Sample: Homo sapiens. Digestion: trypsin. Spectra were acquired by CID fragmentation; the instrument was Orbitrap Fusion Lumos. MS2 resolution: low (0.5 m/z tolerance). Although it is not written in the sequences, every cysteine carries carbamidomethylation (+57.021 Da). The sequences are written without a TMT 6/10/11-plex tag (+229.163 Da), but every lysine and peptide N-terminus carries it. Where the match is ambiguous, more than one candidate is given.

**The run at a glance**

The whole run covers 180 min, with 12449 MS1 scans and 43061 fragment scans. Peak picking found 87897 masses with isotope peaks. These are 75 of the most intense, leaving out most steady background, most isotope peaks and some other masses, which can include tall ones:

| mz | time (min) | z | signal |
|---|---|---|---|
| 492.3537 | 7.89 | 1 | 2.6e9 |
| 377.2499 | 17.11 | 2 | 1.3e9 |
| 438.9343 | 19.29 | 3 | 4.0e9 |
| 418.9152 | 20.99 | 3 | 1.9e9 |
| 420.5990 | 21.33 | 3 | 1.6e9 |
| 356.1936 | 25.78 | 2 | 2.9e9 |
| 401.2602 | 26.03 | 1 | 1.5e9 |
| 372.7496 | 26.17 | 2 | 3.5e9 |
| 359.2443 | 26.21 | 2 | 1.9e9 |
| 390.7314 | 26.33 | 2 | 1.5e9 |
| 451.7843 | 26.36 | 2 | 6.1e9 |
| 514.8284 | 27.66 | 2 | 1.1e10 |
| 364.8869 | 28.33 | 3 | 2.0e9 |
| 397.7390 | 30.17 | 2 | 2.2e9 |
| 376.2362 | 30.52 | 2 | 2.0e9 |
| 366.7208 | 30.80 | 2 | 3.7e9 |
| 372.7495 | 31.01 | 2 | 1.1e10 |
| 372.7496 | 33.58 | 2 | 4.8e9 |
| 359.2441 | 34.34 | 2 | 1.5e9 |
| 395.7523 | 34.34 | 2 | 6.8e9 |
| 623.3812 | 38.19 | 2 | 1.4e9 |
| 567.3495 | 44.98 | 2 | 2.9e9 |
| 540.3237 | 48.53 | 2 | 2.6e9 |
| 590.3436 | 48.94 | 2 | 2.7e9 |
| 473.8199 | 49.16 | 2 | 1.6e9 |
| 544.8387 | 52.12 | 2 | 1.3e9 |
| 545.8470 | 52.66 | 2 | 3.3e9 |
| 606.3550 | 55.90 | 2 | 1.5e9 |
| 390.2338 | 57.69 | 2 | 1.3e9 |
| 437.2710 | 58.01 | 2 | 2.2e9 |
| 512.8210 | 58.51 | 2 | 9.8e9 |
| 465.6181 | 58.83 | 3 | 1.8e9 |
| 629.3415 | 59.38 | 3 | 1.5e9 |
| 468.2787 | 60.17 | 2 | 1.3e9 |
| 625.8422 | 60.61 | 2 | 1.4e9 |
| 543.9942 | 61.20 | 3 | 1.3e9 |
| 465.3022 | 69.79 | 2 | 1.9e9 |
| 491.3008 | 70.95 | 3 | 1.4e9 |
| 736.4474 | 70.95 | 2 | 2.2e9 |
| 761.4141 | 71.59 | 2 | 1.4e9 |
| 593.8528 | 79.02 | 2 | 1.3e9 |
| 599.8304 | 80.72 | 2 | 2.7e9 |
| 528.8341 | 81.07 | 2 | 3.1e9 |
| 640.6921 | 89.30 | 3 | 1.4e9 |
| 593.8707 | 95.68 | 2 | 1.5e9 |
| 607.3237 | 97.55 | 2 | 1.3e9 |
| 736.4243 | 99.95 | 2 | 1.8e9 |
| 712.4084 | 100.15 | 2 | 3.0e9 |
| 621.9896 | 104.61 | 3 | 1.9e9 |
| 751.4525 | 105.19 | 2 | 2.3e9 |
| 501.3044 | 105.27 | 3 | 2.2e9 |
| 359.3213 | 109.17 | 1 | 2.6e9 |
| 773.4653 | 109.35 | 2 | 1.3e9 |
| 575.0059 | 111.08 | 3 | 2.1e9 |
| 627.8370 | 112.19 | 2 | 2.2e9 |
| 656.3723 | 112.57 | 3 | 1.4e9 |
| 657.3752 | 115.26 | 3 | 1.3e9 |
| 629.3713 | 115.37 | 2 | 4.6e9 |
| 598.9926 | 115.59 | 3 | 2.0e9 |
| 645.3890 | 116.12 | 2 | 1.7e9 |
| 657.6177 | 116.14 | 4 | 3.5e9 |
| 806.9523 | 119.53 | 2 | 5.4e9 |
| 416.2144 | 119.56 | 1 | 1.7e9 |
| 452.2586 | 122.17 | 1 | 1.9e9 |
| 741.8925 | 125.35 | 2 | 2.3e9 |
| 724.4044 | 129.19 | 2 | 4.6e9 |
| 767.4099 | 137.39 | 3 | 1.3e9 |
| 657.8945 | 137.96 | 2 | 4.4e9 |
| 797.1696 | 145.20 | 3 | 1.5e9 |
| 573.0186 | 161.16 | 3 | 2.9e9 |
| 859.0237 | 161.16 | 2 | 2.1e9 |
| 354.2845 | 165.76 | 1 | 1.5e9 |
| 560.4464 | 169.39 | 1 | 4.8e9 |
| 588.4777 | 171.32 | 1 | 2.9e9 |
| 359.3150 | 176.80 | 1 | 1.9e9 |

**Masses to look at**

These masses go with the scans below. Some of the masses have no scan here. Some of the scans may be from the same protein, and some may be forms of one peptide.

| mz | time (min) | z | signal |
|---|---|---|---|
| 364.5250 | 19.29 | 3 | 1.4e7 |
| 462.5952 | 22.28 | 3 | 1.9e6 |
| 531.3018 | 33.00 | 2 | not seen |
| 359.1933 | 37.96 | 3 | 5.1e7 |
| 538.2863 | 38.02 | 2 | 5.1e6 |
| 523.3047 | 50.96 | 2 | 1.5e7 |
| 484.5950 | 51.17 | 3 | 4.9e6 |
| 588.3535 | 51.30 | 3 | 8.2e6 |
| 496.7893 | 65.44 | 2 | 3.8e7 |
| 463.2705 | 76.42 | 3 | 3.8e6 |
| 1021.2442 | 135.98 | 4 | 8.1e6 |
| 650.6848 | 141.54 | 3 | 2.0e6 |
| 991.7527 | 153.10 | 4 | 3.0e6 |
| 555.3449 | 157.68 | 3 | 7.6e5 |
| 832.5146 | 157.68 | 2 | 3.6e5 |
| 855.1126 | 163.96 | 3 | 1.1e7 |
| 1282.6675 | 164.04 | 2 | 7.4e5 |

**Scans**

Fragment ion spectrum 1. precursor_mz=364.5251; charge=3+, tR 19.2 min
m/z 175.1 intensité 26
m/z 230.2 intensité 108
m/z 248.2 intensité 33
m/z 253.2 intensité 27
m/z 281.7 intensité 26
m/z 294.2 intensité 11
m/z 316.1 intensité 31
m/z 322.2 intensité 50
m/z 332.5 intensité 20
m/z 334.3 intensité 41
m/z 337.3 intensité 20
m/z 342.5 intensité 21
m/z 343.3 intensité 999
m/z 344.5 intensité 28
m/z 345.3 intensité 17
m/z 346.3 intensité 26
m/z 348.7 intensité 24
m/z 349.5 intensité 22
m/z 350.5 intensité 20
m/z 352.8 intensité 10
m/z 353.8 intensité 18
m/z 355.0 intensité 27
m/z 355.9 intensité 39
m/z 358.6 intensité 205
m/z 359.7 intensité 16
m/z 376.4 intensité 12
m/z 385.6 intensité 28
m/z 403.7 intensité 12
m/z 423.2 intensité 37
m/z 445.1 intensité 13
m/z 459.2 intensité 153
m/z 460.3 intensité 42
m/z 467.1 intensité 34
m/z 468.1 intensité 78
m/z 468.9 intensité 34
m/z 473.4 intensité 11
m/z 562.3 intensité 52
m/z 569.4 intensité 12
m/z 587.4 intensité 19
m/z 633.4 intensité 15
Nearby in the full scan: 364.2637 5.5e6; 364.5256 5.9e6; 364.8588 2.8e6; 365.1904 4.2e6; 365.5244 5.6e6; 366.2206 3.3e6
Candidate: AGM(ox)GAHFR, very high, 99%
Peak identities: 175.1 = y1, 230.2 = y3++, 281.7 = b4++, 322.2 = y2, 358.6 = parent-H2O+++, 459.2 = y3, 460.3 = y3 M+1, 562.3 = b4, 633.4 = b5

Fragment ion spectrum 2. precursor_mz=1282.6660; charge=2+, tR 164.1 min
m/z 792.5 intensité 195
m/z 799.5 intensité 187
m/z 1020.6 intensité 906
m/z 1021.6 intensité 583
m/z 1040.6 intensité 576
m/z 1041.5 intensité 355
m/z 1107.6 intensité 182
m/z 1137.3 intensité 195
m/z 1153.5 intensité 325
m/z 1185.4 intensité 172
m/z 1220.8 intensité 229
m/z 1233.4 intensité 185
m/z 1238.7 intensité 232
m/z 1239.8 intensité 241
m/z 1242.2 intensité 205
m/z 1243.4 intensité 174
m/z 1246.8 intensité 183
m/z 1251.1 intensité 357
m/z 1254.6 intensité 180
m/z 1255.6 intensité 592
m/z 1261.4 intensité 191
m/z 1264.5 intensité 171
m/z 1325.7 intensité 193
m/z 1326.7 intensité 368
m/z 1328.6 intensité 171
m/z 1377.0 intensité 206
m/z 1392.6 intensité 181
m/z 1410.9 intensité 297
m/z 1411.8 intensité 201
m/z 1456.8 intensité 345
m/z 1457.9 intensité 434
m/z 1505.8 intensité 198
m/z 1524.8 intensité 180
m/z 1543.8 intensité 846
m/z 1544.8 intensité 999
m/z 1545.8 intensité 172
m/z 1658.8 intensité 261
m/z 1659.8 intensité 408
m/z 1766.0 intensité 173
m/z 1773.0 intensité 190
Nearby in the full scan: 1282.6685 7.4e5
Candidate: LAACFLDSMATLGLAAYGYGIR selected as M+1, high, 90%
Peak identities: 792.5 = b5, 799.5 = y7, 1020.6 = b7, 1021.6 = b7 M+1, 1040.6 = y10, 1041.5 = y10 M+1, 1107.6 = b8, 1153.5 = y11, 1220.8 = b9-H2O, 1238.7 = b9, 1254.6 = y12, 1325.7 = y13, 1392.6 = b11-H2O, 1410.9 = b11, 1411.8 = b11 M+1, 1456.8 = y14, 1505.8 = b12-H2O, 1543.8 = y15, 1544.8 = y15 M+1, 1658.8 = y16

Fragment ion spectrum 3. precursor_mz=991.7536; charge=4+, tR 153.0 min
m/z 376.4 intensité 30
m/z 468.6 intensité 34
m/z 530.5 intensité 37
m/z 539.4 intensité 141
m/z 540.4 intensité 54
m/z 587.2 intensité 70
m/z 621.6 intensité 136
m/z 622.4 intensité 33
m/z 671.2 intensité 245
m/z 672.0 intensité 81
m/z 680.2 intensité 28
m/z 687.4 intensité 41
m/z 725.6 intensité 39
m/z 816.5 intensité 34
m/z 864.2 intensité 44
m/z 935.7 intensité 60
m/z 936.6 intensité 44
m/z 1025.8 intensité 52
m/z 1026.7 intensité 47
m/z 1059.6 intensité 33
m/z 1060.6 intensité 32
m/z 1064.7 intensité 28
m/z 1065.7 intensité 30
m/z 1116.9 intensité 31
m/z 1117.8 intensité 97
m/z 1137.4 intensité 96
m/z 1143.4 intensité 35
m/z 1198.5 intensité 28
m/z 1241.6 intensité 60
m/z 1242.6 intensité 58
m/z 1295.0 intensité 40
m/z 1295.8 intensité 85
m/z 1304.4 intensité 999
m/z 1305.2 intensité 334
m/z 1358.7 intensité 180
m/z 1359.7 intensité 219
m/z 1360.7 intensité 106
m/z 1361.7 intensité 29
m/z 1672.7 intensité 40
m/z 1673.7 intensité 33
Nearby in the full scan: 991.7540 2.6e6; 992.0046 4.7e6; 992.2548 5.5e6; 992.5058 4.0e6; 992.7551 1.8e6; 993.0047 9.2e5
Candidate: VDGWEQDLSVPEFPEGLEWLNTEEPISVYK, high, 90%
Peak identities: 376.4 = y1, 468.6 = y6++, 539.4 = y2, 540.4 = y2 M+1, 687.4 = b4, 725.6 = y4, 816.5 = b5, 935.7 = y6, 936.6 = y6 M+1, 1059.6 = b7, 1064.7 = y7, 1241.6 = b9-H2O, 1358.7 = b10

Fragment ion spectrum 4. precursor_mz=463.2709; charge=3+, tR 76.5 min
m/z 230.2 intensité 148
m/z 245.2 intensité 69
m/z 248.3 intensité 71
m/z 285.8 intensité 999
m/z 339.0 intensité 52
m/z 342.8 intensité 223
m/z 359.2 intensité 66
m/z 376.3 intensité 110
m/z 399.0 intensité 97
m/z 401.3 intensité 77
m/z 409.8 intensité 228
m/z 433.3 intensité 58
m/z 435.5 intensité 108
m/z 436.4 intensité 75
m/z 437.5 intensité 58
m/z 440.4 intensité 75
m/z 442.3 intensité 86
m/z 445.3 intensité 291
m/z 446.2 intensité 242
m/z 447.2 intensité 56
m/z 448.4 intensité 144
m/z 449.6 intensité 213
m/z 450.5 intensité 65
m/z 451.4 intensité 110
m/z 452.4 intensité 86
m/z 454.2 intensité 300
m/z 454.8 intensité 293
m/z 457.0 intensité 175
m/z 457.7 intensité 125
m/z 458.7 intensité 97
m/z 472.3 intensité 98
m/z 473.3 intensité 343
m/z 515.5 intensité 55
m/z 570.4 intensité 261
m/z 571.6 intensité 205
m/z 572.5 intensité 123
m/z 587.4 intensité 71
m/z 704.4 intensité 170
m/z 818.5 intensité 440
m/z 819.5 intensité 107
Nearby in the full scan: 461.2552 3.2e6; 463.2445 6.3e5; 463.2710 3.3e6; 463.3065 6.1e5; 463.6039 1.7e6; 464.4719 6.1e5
Candidate: ETPFNPPK, very high, 99%
Peak identities: 285.8 = y3++, 342.8 = y4++, 359.2 = b1, 376.3 = y1, 409.8 = b5++, 442.3 = b2-H2O, 473.3 = y2, 515.5 = y7++, 570.4 = y3, 704.4 = b4, 818.5 = b5, 819.5 = b5 M+1

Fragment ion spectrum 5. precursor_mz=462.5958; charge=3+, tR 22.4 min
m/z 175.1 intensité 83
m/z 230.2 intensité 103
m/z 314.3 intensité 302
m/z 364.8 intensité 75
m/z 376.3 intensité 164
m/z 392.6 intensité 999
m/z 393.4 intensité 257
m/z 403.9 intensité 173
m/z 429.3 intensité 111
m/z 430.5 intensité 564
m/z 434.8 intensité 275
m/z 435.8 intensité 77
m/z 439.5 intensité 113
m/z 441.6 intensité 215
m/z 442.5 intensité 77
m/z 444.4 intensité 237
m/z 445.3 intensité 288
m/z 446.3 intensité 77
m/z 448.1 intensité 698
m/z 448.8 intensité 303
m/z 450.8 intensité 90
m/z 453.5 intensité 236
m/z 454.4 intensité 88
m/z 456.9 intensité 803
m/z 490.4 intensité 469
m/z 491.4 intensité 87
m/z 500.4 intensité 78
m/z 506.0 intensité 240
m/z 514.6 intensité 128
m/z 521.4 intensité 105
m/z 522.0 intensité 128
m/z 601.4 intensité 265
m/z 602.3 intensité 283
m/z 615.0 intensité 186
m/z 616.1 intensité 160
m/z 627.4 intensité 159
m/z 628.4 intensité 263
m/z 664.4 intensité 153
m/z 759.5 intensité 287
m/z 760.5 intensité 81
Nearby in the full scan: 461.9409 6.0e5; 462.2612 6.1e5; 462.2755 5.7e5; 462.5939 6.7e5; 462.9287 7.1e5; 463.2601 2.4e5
Candidate: QAAQMHNK, very high, 99%
Peak identities: 314.3 = y3++, 376.3 = y1, 429.3 = b2, 448.8 = b6++, 456.9 = parent-H2O+++, 490.4 = y2, 491.4 = y2 M+1, 500.4 = b3, 506.0 = b7++, 627.4 = y3, 628.4 = b4, 759.5 = b5, 760.5 = b5 M+1

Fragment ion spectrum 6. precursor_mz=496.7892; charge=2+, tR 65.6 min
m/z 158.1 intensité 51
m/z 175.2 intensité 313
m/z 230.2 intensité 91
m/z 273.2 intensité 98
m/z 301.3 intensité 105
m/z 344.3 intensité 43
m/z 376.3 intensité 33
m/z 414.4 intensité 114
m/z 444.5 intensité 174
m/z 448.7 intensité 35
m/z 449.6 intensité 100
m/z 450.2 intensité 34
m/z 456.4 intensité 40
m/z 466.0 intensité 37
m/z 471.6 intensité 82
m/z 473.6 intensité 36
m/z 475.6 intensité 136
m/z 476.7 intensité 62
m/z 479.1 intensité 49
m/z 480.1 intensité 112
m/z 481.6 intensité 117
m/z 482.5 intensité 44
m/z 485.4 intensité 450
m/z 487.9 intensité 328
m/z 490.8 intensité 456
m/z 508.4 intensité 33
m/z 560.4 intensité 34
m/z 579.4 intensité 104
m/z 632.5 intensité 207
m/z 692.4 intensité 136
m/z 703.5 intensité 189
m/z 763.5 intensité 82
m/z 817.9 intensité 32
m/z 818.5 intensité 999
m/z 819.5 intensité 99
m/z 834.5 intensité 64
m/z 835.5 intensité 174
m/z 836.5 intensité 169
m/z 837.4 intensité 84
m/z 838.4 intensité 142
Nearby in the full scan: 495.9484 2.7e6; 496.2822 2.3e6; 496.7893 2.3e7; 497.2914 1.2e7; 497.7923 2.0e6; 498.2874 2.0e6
Candidate: AIAFADR, very high, 99%
Peak identities: 158.1 = y1-NH3, 175.2 = y1, 273.2 = y2-NH3 or a1, 301.3 = b1, 344.3 = y3-NH3, 414.4 = b2, 485.4 = b3, 487.9 = parent-H2O++, 508.4 = y4, 579.4 = y5, 632.5 = b4, 692.4 = y6, 703.5 = b5, 818.5 = b6, 819.5 = b6 M+1

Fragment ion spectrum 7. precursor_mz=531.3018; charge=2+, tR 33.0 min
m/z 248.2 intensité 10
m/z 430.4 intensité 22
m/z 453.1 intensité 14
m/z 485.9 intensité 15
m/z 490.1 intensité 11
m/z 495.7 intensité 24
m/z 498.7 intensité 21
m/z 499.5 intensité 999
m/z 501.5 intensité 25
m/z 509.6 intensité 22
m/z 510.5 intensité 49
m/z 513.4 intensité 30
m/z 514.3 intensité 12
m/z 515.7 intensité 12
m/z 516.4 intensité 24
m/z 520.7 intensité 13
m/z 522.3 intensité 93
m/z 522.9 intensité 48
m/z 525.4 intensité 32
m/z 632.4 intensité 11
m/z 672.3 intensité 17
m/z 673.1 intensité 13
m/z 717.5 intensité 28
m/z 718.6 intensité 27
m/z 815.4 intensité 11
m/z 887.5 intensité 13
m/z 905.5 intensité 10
Candidate: TVPM(ox)GGVR, high, 85%
Peak identities: 430.4 = b2, 499.5 = a3, 509.6 = b3-H2O, 510.5 = b3-NH3, 522.3 = parent-H2O++, 887.5 = b7

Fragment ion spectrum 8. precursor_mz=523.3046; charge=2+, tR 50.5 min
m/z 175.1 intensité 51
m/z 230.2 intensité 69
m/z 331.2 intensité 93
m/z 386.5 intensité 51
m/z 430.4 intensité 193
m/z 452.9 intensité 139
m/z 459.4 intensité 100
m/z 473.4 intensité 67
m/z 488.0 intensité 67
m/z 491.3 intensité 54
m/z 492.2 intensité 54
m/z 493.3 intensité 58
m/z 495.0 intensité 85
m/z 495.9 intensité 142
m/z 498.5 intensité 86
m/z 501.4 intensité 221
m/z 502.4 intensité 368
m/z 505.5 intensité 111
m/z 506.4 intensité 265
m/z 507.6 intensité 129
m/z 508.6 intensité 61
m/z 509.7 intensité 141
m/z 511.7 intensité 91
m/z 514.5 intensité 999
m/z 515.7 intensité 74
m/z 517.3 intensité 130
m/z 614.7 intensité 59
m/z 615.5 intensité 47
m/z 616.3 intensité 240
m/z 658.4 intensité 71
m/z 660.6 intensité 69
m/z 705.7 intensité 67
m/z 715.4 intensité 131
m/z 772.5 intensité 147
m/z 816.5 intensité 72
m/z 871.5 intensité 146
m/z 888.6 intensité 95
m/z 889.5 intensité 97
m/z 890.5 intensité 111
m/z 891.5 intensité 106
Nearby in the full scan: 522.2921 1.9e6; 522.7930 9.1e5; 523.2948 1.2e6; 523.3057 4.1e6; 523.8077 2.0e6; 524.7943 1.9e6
Candidate: TVPMGGVR, very high, 99%
Peak identities: 175.1 = y1, 331.2 = y3 or b1, 430.4 = b2, 514.5 = parent-H2O++, 616.3 = y6, 658.4 = b4, 715.4 = y7 or b5, 772.5 = b6, 871.5 = b7

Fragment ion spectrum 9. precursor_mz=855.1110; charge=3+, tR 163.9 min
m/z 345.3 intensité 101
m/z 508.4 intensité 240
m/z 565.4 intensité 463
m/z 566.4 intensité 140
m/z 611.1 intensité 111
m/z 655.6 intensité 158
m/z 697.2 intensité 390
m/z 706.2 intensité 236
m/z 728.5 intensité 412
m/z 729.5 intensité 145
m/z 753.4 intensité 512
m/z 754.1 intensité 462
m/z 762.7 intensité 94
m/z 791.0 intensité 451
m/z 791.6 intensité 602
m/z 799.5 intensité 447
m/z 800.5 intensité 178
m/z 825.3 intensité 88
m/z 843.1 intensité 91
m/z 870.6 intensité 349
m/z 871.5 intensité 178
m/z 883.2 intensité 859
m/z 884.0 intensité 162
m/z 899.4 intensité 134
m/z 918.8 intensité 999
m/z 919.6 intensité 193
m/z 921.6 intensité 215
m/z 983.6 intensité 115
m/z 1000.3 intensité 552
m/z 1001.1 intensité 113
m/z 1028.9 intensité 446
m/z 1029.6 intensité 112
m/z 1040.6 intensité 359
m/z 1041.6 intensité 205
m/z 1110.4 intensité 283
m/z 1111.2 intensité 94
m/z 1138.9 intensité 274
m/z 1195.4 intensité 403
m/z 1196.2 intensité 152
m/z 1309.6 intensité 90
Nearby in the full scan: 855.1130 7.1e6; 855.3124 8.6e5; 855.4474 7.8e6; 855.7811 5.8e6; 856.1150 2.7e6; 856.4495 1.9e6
Candidate: LAACFLDSMATLGLAAYGYGIR, high, 90%
Peak identities: 345.3 = y3, 508.4 = y4, 565.4 = y5, 566.4 = y5 M+1, 697.2 = b11-H2O++, 706.2 = b11++, 728.5 = y6, 729.5 = y6 M+1, 753.4 = b12-H2O++, 762.7 = b12++, 791.0 = b13++, 799.5 = y7, 800.5 = y7 M+1, 870.6 = y8, 871.5 = y8 M+1, 883.2 = b15++, 918.8 = b16++, 983.6 = y9, 1000.3 = b17++, 1028.9 = b18++, 1040.6 = y10, 1041.6 = y10 M+1, 1110.4 = b19++, 1138.9 = b20++, 1195.4 = b21++, 1309.6 = b10

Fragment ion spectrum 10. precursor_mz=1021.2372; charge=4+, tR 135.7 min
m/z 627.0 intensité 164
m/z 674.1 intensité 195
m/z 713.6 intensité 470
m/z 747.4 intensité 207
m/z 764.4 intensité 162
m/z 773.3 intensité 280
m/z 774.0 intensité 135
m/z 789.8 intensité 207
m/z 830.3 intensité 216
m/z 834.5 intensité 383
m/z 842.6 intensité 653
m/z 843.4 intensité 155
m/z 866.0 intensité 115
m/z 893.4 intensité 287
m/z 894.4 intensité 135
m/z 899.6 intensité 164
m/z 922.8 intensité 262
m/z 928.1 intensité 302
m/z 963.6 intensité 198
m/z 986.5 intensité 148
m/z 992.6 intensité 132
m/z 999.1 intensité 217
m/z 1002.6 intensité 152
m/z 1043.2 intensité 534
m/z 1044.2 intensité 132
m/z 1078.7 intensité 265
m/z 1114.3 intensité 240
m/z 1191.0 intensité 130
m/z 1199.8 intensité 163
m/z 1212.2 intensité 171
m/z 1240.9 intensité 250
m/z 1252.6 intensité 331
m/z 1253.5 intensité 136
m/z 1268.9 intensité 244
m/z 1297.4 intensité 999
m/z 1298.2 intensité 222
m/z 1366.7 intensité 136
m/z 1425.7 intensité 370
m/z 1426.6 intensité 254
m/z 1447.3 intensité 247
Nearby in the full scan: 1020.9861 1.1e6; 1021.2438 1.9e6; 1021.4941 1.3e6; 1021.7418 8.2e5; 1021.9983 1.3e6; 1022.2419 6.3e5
Candidate: IADAFSPASVDNQLNAQLAAGN(deam)PGYNPYVECQDSVR, very low, 25%; else IADAFSPASVDN(deam)QLNAQLAAGNPGYNPYVECQDSVR, very low, 20%; else IADAFSPASVDNQLN(deam)AQLAAGNPGYNPYVECQDSVR, very low, 10%; else IADAFSPASVDNQ(deam)LNAQLAAGNPGYNPYVECQDSVR, very low, 10%
Localization is not certain.
Peak identities (first sequence): 627.0 = y10++, 747.4 = b5, 764.4 = y6, 834.5 = b6, 842.6 = y14++, 893.4 = y7, 894.4 = y7 M+1, 992.6 = y8, 1002.6 = b8, 1043.2 = b18++, 1078.7 = b19++, 1114.3 = b20++, 1252.6 = y10, 1253.5 = y10 M+1, 1366.7 = y11

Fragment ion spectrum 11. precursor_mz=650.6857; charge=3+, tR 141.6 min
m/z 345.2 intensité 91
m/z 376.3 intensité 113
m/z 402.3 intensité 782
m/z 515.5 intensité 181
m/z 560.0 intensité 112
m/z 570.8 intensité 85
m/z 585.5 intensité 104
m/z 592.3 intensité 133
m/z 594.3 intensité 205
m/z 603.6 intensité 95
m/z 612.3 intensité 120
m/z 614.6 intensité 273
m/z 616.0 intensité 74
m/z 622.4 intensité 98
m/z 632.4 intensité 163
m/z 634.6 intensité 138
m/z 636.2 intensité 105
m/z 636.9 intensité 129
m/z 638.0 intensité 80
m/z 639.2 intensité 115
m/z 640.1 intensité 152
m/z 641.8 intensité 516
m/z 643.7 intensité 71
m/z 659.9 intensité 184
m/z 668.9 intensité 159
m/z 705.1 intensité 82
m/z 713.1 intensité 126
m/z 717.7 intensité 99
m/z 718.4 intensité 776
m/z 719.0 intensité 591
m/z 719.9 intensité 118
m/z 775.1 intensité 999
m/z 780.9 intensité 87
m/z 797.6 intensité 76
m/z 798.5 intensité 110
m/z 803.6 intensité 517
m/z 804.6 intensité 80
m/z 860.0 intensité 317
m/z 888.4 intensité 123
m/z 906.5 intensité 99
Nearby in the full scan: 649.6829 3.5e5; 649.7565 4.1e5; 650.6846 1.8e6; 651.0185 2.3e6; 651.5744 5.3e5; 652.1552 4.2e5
Candidate: SESMEITESLVLGLGR, high, 90%
Peak identities: 345.2 = y3, 402.3 = y4, 515.5 = y5, 560.0 = b8-H2O++, 603.6 = b9-H2O++, 612.3 = b9++, 614.6 = y6, 643.7 = y12++, 668.9 = b10++, 718.4 = b11++, 775.1 = b12++, 797.6 = y8-NH3, 803.6 = b13++, 860.0 = b14++, 906.5 = b6

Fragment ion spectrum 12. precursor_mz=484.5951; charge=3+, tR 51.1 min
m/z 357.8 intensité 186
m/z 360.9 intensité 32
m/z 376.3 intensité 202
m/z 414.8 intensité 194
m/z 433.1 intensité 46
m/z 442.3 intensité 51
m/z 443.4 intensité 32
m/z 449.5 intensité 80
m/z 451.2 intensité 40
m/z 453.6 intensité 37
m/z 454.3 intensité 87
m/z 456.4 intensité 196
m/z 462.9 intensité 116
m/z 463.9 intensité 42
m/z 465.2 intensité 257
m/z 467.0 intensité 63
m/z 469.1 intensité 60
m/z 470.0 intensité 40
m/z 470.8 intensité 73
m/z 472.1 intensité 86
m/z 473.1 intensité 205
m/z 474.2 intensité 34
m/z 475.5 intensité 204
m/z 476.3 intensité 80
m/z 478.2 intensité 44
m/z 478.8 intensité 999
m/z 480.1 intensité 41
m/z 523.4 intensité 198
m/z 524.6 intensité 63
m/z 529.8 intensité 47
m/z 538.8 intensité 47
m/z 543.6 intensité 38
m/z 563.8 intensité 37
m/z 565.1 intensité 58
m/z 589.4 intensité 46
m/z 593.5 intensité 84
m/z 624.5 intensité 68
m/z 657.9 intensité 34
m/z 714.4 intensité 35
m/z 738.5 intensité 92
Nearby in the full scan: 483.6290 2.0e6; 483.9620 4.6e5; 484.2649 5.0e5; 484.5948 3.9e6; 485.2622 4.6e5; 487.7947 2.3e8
Candidate: SHMENTFK, very high, 99%
Peak identities: 357.8 = b4++, 376.3 = y1, 414.8 = b5++, 454.3 = b2, 456.4 = b6-H2O++, 465.2 = b6++, 478.8 = parent-H2O+++, 523.4 = y2, 524.6 = y2 M+1, 538.8 = b7++, 624.5 = y3, 714.4 = b4, 738.5 = y4

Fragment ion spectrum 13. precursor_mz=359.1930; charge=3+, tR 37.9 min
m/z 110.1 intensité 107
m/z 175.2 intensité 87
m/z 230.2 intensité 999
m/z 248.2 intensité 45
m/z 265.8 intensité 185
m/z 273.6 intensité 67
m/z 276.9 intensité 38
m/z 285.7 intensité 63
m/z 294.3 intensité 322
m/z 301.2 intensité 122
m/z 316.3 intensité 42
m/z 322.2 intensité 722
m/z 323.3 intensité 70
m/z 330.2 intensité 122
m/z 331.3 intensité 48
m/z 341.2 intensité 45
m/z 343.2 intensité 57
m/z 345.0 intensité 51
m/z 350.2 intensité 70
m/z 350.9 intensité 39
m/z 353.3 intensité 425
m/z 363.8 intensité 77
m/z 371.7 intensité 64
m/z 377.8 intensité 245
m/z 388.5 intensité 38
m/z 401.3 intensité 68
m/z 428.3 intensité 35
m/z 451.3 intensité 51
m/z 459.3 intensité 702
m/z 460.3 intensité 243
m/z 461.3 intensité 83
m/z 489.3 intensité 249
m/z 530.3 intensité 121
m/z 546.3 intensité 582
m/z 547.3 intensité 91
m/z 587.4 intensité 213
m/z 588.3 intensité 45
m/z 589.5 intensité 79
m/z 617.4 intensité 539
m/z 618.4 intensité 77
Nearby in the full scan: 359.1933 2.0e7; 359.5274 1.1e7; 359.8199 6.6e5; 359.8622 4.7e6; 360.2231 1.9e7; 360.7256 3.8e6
Against scan 1, this peptide measures about 16.00 Da lighter. Shared peaks include scan 1's y1, y2, y3 and y3++. Shifted by that mass: scan 1's b4 to 546.3, b5 to 617.4.
Candidate: AGMGAHFR, very high, 99%
Peak identities: 110.1 = H immonium, 175.2 = y1, 230.2 = y3++, 265.8 = y4++, 294.3 = y5++, 301.2 = b1, 322.2 = y2, 330.2 = a2, 353.3 = parent-H2O+++, 377.8 = b6++, 388.5 = y7++, 451.3 = b7++, 459.3 = y3, 460.3 = y3 M+1, 489.3 = b3, 530.3 = y4, 546.3 = b4, 547.3 = b4 M+1, 587.4 = y5, 588.3 = y5 M+1, 617.4 = b5, 618.4 = b5 M+1

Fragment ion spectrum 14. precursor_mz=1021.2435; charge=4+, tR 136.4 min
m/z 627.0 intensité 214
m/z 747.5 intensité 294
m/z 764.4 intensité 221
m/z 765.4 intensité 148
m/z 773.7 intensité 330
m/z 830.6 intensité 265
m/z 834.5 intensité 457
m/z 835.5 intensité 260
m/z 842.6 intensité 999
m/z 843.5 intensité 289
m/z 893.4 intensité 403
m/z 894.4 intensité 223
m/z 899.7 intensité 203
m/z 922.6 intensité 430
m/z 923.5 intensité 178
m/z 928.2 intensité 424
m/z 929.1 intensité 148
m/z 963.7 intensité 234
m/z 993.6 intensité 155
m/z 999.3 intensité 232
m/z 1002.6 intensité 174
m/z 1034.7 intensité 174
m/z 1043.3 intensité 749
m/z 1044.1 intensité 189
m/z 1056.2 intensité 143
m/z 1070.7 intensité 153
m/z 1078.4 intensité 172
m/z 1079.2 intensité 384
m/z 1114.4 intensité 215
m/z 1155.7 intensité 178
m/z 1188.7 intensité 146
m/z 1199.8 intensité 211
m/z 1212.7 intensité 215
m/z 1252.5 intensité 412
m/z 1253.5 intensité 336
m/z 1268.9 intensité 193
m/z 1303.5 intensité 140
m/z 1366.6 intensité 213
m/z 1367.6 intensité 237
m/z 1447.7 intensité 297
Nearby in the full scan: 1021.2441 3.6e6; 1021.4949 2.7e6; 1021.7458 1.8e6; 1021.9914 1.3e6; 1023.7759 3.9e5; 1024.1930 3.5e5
Candidate: IADAFSPASVDNQLNAQLAAGNPGYNPYVECQDSVR selected as M+1, moderate, 75%; else IADAFSPASVDNQLNAQLAAGN(deam)PGYNPYVECQDSVR, very low, 5%
Peak identities (first sequence): 627.0 = y10++, 747.5 = b5, 764.4 = y6, 834.5 = b6, 835.5 = b6 M+1, 842.6 = y14++, 893.4 = y7, 894.4 = y7 M+1, 899.7 = y15++, 922.6 = b16++, 928.2 = y16++, 999.3 = y18++, 1002.6 = b8, 1043.3 = b18++, 1114.4 = b20++, 1188.7 = b10, 1199.8 = b22++, 1252.5 = y10, 1253.5 = y10 M+1, 1268.9 = y23++, 1366.6 = y11

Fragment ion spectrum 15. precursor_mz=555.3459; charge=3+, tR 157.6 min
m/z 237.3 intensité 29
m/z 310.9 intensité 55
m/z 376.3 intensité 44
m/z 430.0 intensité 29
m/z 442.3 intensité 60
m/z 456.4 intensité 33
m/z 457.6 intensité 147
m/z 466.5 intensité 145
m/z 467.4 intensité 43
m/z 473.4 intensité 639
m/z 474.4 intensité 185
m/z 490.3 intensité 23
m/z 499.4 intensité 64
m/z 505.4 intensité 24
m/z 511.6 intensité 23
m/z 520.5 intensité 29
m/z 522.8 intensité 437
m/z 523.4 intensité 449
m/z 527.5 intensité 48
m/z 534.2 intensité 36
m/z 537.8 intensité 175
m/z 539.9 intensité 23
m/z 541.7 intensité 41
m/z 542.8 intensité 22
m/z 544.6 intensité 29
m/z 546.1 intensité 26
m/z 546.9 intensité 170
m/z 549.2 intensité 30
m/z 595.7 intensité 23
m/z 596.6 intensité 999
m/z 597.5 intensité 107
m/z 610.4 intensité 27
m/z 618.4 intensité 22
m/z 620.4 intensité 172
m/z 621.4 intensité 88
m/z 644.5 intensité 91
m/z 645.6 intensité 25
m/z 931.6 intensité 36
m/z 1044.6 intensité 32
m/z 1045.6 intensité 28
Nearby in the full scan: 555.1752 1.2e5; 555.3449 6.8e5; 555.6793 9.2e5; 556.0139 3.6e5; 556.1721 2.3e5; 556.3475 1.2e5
Candidate: LMSIVSALFPK, very high, 99%
Peak identities: 237.3 = y2++, 310.9 = y3++, 376.3 = y1, 457.6 = b7-H2O++, 466.5 = b7++, 473.4 = y2, 522.8 = b8++, 596.6 = b9++, 620.4 = y3, 621.4 = y3 M+1, 931.6 = b7, 1044.6 = b8

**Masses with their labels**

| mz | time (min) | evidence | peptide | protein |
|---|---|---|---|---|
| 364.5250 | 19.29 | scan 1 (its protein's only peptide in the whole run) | AGM(ox)GAHFR | MRM3 (rests on one peptide) |
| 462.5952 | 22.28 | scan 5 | QAAQMHNK | FRYL |
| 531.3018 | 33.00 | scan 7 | TVPM(ox)GGVR | HCFC1 |
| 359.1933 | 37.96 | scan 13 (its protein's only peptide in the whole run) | AGMGAHFR | MRM3 (rests on one peptide) |
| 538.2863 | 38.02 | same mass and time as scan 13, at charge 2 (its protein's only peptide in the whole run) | AGMGAHFR | MRM3 (rests on one peptide) |
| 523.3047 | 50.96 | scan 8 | TVPMGGVR | HCFC1 |
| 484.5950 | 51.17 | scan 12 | SHMENTFK | KIF20B (or a close relative) |
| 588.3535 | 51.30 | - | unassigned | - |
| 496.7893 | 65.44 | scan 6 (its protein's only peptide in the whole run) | AIAFADR | GATC (rests on one peptide) |
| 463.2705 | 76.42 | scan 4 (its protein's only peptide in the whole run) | ETPFNPPK | PARN (rests on one peptide) |
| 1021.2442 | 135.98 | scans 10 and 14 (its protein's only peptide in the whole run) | IADAFSPASVDNQLNAQLAAGNPGYNPYVECQDSVR selected as M+1 (uncertain) | LSR, if the peptide is right (rests on one peptide) |
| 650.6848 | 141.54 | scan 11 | SESMEITESLVLGLGR | FRYL |
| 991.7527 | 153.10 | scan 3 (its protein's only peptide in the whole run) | VDGWEQDLSVPEFPEGLEWLNTEEPISVYK | NHLRC2 (rests on one peptide) |
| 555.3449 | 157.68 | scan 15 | LMSIVSALFPK | FRYL |
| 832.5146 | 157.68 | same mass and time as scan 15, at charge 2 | LMSIVSALFPK | FRYL |
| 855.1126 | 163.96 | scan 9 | LAACFLDSMATLGLAAYGYGIR | PYGB (or a close relative) |
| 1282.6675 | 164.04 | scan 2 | LAACFLDSMATLGLAAYGYGIR selected as M+1 | PYGB (or a close relative) |

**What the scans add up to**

- Scans 5, 11 and 15: 3 peptides of Protein furry homolog-like (FRYL, O94915). These scans cover residues 382-392, 650-657 and 927-942 of its 3013 residues.